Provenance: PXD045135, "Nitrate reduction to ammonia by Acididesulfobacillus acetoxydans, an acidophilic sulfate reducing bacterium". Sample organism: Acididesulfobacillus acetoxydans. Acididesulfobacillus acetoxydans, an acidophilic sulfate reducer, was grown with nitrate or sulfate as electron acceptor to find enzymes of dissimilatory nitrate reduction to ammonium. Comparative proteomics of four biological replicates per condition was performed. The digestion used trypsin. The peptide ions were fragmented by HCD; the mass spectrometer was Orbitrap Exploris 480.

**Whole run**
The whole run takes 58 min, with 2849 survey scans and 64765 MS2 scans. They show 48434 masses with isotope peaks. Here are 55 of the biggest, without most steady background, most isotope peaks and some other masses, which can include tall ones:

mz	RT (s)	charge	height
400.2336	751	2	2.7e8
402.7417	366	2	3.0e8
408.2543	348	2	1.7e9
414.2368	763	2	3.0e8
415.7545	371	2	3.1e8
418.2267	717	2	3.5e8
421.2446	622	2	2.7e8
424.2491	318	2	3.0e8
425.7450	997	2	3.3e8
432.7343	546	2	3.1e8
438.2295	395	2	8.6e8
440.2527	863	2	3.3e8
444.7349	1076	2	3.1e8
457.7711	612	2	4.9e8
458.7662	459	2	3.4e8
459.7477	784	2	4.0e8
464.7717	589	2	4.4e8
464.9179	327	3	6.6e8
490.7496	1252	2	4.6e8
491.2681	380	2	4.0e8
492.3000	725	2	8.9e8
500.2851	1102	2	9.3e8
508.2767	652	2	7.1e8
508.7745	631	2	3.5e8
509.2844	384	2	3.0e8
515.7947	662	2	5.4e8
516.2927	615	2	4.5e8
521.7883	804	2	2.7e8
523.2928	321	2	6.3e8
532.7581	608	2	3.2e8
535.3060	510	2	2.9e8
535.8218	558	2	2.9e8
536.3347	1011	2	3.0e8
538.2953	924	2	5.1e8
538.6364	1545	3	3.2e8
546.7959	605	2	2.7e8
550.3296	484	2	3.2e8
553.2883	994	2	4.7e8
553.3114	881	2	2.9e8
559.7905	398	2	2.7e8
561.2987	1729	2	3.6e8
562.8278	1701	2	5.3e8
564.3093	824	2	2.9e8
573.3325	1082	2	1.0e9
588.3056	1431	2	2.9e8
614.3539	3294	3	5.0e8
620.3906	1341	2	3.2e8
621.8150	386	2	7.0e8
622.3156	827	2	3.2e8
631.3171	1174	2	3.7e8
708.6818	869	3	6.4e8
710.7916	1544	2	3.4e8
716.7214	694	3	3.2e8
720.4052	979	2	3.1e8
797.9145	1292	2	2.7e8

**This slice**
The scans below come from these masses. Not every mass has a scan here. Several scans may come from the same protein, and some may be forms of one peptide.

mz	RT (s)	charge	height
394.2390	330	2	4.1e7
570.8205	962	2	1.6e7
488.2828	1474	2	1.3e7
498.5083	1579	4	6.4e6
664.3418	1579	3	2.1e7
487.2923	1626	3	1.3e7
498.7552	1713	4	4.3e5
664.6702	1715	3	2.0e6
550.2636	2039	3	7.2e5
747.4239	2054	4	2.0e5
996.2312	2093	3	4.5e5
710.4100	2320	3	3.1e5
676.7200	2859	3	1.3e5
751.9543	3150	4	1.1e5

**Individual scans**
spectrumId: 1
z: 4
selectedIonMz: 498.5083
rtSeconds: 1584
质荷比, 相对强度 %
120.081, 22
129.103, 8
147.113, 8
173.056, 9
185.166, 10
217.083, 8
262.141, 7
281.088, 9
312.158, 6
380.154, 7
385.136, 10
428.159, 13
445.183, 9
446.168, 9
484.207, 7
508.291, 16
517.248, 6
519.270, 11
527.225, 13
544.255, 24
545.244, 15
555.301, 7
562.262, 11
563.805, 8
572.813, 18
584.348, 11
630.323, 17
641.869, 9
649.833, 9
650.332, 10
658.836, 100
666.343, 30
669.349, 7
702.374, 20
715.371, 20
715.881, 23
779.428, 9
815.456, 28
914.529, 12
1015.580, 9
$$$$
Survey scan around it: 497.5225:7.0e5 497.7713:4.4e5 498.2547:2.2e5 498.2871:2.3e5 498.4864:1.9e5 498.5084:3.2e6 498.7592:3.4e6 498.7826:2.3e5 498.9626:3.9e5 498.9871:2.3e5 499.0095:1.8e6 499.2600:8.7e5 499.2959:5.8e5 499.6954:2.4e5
Top hit: FGNGSVLGDETVLFRHDK
P(correct): 0.99
Peaks accounted for: 120.081 imm. F, 129.103 y1-H2O, 147.113 y1, 173.056 internal GD, 262.141 y2, 445.183 b5-H2O, 446.168 b5-NH3, 508.291 y8++, 544.255 b6-H2O, 545.244 b6-NH3, 555.301 y4, 562.262 b6, 563.805 y9-H2O++, 572.813 y9++, 630.323 y10++, 649.833 y11-H2O++, 650.332 y11-NH3++, 658.836 y11++, 702.374 y5, 715.371 y12++, 815.456 y6, 914.529 y7, 1015.580 y8

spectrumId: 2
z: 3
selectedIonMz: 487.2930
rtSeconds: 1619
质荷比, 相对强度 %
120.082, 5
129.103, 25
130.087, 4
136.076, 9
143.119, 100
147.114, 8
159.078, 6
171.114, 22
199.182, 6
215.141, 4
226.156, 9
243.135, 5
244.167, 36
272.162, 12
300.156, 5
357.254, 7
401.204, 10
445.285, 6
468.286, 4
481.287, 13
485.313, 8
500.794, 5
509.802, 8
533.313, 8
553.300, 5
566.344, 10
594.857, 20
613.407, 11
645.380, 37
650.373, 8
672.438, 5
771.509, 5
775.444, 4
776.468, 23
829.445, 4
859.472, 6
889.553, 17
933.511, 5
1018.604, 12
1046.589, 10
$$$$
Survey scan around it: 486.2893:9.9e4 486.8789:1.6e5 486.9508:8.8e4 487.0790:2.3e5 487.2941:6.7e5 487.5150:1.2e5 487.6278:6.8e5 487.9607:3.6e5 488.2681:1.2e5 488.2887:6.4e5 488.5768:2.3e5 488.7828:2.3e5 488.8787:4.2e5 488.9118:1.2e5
Top hit: GLTGLEIYKQLPK
P(correct): 0.99
Peaks accounted for: 129.103 y1-H2O, 130.087 y1-NH3, 136.076 imm. Y, 143.119 a2, 147.114 y1, 159.078 internal TG, 171.114 b2, 215.141 internal LT, 226.156 y2-H2O, 243.135 internal LE, 244.167 y2, 272.162 b3, 300.156 internal GLE, 357.254 y3, 401.204 internal TGLE, 445.285 y7++, 468.286 y4-NH3, 481.287 parent-H2O+++, 485.313 y4, 500.794 y8-H2O++, 509.802 y8++, 533.313 internal IYKQ, 553.300 b6-H2O, 566.344 y9++, 594.857 y10++, 613.407 y5, 645.380 y11++, 776.468 y6, 829.445 b8-H2O, 889.553 y7, 1018.604 y8

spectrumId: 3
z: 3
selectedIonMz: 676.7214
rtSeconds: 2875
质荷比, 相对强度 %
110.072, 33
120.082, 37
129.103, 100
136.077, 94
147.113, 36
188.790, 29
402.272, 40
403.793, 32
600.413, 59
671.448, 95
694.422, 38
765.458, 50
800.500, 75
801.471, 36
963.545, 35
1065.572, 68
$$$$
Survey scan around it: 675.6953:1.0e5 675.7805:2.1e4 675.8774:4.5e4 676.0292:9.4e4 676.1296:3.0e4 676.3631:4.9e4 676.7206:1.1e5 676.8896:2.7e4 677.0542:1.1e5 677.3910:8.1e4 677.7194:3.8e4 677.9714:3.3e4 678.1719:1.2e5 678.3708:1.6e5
Top hit: KPLLGNAAEGNYEAVVALAK
P(correct): 0.90
Peaks accounted for: 129.103 y1-H2O, 136.077 imm. Y, 147.113 y1, 402.272 y4, 600.413 y6, 671.448 y7, 694.422 b7, 765.458 b8, 800.500 y8, 963.545 y9, 1065.572 b11

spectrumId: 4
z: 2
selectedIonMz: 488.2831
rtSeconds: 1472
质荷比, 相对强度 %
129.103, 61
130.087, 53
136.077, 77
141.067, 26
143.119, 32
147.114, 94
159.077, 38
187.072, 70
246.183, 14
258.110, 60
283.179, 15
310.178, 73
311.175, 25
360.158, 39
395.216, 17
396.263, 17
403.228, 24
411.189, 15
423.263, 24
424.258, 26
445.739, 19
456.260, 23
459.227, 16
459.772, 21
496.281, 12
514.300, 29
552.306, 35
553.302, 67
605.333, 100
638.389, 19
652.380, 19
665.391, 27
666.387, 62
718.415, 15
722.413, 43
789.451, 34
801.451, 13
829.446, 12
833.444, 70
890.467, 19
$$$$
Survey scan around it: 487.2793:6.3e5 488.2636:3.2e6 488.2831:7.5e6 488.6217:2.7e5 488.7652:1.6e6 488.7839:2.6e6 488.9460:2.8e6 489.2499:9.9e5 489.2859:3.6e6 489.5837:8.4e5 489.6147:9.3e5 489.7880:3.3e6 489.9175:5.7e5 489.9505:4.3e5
Top hit: GLT(-18.01)GLEIYK
P(correct): 0.90
Peaks accounted for: 129.103 y1-H2O, 130.087 y1-NH3, 136.077 imm. Y, 141.067 internal T(-18.01)G, 143.119 a2, 147.114 y1, 283.179 a4, 310.178 y2, 311.175 b4, 396.263 a5, 403.228 y7++, 423.263 y3, 424.258 b5, 459.772 y8++, 552.306 y4, 553.302 b6, 638.389 a7, 665.391 y5, 666.387 b7, 722.413 y6, 801.451 a8, 829.446 b8

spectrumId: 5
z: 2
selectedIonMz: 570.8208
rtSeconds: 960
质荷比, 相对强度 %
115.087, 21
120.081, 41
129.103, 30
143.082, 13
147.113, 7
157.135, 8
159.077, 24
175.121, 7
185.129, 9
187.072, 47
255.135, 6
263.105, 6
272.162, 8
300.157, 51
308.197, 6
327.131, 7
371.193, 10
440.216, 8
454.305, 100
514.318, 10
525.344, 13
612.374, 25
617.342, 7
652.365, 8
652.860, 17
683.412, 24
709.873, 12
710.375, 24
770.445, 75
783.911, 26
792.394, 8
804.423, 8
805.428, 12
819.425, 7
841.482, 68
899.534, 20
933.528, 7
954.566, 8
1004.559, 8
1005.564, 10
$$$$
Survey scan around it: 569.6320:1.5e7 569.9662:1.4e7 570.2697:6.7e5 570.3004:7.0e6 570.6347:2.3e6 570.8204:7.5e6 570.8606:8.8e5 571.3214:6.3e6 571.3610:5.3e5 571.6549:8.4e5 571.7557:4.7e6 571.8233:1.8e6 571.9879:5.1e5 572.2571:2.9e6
Top hit: DALASASAPPIK
P(correct): 0.99
Peaks accounted for: 129.103 y1-H2O, 147.113 y1, 157.135 internal AL-CO, 159.077 a2, 185.129 internal AL, 187.072 b2, 272.162 a3, 300.157 b3, 308.197 internal PPI, 371.193 b4, 440.216 b5-H2O, 454.305 y4, 525.344 y5, 612.374 y6, 683.412 y7, 770.445 y8, 841.482 y9, 954.566 y10

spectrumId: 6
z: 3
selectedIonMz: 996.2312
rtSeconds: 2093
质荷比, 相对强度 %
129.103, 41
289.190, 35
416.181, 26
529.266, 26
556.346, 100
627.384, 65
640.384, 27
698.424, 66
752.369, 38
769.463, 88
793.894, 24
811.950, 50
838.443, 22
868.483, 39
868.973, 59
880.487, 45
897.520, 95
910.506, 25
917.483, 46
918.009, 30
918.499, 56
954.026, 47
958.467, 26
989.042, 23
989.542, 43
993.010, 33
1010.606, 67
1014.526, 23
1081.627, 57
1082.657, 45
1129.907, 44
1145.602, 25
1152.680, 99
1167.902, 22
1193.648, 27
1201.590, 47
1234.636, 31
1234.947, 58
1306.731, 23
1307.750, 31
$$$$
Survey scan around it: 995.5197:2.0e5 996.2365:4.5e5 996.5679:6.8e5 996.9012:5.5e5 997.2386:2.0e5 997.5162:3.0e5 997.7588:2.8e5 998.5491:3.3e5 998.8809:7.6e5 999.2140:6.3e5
Top hit: VVADHTEKSLLLLSDNVAALQAAAPAVAAK
P(correct): 0.90
Peaks accounted for: 129.103 y1-H2O, 289.190 y3, 416.181 internal SDNV, 556.346 y6, 627.384 y7, 698.424 y8, 752.369 b7, 769.463 y9, 868.483 b16++, 880.487 y10-NH3, 897.520 y10, 918.009 b17++, 989.042 b19++, 989.542 b19++ isotope, 1010.606 y11, 1081.627 y12, 1152.680 y13, 1193.648 b11, 1306.731 b12

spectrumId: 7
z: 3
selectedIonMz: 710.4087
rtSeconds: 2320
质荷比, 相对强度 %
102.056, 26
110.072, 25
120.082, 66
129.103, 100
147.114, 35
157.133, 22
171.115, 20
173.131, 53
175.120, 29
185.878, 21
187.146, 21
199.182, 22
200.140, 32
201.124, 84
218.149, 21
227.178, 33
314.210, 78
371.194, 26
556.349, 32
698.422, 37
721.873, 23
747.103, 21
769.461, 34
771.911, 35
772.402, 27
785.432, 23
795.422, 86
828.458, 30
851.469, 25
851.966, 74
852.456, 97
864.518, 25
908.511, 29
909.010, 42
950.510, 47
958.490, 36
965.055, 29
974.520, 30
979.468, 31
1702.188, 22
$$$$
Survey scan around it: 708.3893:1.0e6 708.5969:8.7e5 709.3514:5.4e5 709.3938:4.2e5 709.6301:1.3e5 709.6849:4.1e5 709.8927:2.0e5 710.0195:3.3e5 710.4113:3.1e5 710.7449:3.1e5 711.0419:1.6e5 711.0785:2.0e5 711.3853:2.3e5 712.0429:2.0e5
Top hit: SLLLLSDNVAALQAAAPAVAAK, carrying a sodium ion in place of a proton (+21.982 Da) at an undetermined site
P(correct): 0.40
Peaks accounted for: 129.103 y1-H2O, 147.114 y1, 173.131 a2, 200.140 y2-H2O, 201.124 b2, 218.149 y2, 314.210 b3, 556.349 y6, 698.422 y8, 769.461 y9, 795.422 y17++, 851.966 y18++, 908.511 y19++, 909.010 y19++ isotope, 965.055 y20++

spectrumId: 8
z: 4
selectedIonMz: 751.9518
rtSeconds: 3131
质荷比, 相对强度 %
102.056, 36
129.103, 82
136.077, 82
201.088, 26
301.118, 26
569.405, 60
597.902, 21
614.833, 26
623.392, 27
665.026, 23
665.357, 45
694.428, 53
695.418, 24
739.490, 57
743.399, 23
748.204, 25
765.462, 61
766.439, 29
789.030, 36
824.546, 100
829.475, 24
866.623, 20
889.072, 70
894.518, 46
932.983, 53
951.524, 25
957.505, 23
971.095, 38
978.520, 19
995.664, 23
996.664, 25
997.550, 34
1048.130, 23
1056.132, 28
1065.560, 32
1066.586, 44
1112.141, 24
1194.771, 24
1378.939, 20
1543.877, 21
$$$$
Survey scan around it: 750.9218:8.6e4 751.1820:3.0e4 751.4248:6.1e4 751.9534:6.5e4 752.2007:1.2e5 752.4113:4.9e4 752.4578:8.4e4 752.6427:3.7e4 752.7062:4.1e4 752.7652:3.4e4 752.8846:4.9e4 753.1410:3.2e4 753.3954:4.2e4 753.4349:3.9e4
Compared with scan 3, this peptide measures about 976.64 Da heavier. Recurring here: scan 3's b7, b8 and b11.
Top hit: KPLLGNAAEGNYEAVVALAKELALPVILK
P(correct): 0.90
Peaks accounted for: 102.056 imm. E, 129.103 y1-H2O, 136.077 imm. Y, 201.088 internal AE, 301.118 internal EGN, 569.405 y5, 597.902 y11++, 614.833 b12++, 623.392 b6, 694.428 b7, 739.490 y14++, 765.462 b8, 789.030 y15++, 824.546 y16++, 866.623 y8, 889.072 y17++, 894.518 b9, 932.983 b19-NH3++, 951.524 b10, 995.664 y9, 996.664 y9 isotope, 1056.132 y20++, 1065.560 b11, 1112.141 y21-NH3++, 1194.771 y11

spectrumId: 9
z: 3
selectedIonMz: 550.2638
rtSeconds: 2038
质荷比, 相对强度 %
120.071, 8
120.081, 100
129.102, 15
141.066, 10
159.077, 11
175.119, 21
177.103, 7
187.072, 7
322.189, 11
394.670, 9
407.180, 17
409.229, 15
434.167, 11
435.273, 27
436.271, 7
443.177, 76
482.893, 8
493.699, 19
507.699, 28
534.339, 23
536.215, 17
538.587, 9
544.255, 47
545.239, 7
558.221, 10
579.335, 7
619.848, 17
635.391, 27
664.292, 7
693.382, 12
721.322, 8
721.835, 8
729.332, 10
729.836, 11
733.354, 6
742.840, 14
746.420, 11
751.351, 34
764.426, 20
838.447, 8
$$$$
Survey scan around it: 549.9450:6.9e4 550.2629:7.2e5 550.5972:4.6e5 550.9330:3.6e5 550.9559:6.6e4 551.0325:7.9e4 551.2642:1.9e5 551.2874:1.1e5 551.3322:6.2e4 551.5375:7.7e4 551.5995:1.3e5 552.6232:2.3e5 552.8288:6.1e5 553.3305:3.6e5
Top hit: FGNGSVLGDETVLFR with a calcium ion in place of two protons (+37.947 Da) (unlocalised)
P(correct): 0.90
Peaks accounted for: 120.081 imm. F, 175.119 y1, 177.103 a2, 322.189 y2, 435.273 y3, 534.339 y4, 544.255 y9++, 545.239 b6-NH3, 635.391 y5, 742.840 y14-NH3++, 746.420 y6-H2O, 751.351 y14++, 764.426 y6

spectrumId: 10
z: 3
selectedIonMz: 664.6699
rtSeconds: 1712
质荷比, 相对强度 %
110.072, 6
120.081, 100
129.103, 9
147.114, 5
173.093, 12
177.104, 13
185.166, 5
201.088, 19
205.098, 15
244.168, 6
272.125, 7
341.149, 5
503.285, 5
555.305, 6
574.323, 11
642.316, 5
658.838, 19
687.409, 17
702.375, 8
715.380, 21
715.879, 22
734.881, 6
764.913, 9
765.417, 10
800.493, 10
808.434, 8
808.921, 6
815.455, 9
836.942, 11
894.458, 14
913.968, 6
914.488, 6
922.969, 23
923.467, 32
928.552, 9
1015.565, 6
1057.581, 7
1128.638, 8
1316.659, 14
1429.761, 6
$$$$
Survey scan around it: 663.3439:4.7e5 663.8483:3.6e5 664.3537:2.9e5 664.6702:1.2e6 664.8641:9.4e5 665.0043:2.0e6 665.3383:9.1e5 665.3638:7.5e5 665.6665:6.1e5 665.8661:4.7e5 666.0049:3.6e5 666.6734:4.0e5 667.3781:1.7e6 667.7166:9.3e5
Relative to scan 1, this peptide measures about 0.98 Da heavier. The peaks in common include that scan's y1, y4, y5, y6, y8, y11++ and y12++.
Top hit: FGN(+0.98)GSVLGDETVLFRHDK
P(correct): 0.99
Peaks accounted for: 110.072 imm. H, 120.081 imm. F, 129.103 y1-H2O, 147.114 y1, 177.104 a2, 205.098 b2, 555.305 y4, 658.838 y11++, 702.375 y5, 715.380 y12++, 715.879 y12++ isotope, 764.913 y13++, 765.417 y13++ isotope, 808.434 y14++, 815.455 y6, 836.942 y15++, 894.458 y16++, 913.968 y17-H2O++, 922.969 y17++, 923.467 y17++ isotope, 1015.565 y8, 1316.659 y11, 1429.761 y12

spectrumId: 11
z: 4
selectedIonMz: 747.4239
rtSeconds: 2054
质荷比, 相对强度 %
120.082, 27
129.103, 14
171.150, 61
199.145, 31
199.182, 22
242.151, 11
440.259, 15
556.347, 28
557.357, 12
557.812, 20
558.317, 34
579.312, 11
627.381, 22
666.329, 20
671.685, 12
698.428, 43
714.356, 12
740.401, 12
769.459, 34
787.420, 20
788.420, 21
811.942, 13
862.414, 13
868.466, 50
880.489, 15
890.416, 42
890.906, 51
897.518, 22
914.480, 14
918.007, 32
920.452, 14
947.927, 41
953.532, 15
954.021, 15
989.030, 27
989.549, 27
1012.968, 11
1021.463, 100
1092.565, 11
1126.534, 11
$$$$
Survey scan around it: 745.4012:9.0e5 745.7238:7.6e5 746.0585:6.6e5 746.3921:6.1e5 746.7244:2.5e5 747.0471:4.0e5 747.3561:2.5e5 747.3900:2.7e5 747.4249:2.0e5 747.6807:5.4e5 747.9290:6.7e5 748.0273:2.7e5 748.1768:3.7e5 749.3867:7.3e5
Same neutral mass as scan 6, in a different charge state. Recurring here: scan 6's b16++, b17++, b19++, y6, y7, y8, y9 and y10.
Top hit: VVADHTEKSLLLLSDNVAALQAAAPAVAAK
P(correct): 0.90
Peaks accounted for: 129.103 y1-H2O, 171.150 a2, 199.145 b2, 242.151 internal LQ, 556.347 y6, 579.312 b16+++, 627.381 y7, 698.428 y8, 769.459 y9, 787.420 b23+++, 868.466 b16++, 880.489 y10-NH3, 897.518 y10, 918.007 b17++, 953.532 b18++, 989.030 b19++

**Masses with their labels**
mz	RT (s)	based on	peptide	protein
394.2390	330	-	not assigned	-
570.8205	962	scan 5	DALASASAPPIK	CO dehydrogenase/acetyl-CoA synthase delta subunit, TIM barrel (A0A8S0VXF1)
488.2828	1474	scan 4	GLT(-18.01)GLEIYK	CO dehydrogenase/acetyl-CoA synthase delta subunit, TIM barrel (A0A8S0VXF1)
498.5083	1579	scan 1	FGNGSVLGDETVLFRHDK	CO dehydrogenase/acetyl-CoA synthase delta subunit, TIM barrel (A0A8S0VXF1)
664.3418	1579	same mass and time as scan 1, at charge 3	FGNGSVLGDETVLFRHDK	CO dehydrogenase/acetyl-CoA synthase delta subunit, TIM barrel (A0A8S0VXF1)
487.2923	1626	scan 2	GLTGLEIYKQLPK	CO dehydrogenase/acetyl-CoA synthase delta subunit, TIM barrel (A0A8S0VXF1)
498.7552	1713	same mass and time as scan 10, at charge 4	FGN(+0.98)GSVLGDETVLFRHDK	CO dehydrogenase/acetyl-CoA synthase delta subunit, TIM barrel (A0A8S0VXF1)
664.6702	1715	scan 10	FGN(+0.98)GSVLGDETVLFRHDK	CO dehydrogenase/acetyl-CoA synthase delta subunit, TIM barrel (A0A8S0VXF1)
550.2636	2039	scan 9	FGNGSVLGDETVLFR, carrying a calcium ion in place of two protons (+37.947 Da) at an undetermined site	CO dehydrogenase/acetyl-CoA synthase delta subunit, TIM barrel (A0A8S0VXF1)
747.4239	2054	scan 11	VVADHTEKSLLLLSDNVAALQAAAPAVAAK	CO dehydrogenase/acetyl-CoA synthase delta subunit, TIM barrel (A0A8S0VXF1)
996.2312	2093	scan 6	VVADHTEKSLLLLSDNVAALQAAAPAVAAK	CO dehydrogenase/acetyl-CoA synthase delta subunit, TIM barrel (A0A8S0VXF1)
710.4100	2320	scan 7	SLLLLSDNVAALQAAAPAVAAK plus a sodium ion in place of a proton (+21.982 Da), site not determined (only a guess)	CO dehydrogenase/acetyl-CoA synthase delta subunit, TIM barrel (A0A8S0VXF1), if the peptide is right
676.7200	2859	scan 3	KPLLGNAAEGNYEAVVALAK	CO dehydrogenase/acetyl-CoA synthase delta subunit, TIM barrel (A0A8S0VXF1)
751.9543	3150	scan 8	KPLLGNAAEGNYEAVVALAKELALPVILK	CO dehydrogenase/acetyl-CoA synthase delta subunit, TIM barrel (A0A8S0VXF1)

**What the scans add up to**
- Scans 1, 2, 3, 4, 5, 6, 8, 9, 10 and 11: 8 peptides of CO dehydrogenase/acetyl-CoA synthase delta subunit, TIM barrel (DEACI_1303, A0A8S0VXF1). These scans cover residues 2-14, 51-62, 66-83 and 146-204 of its 443 residues. Scan 7 may belong here too.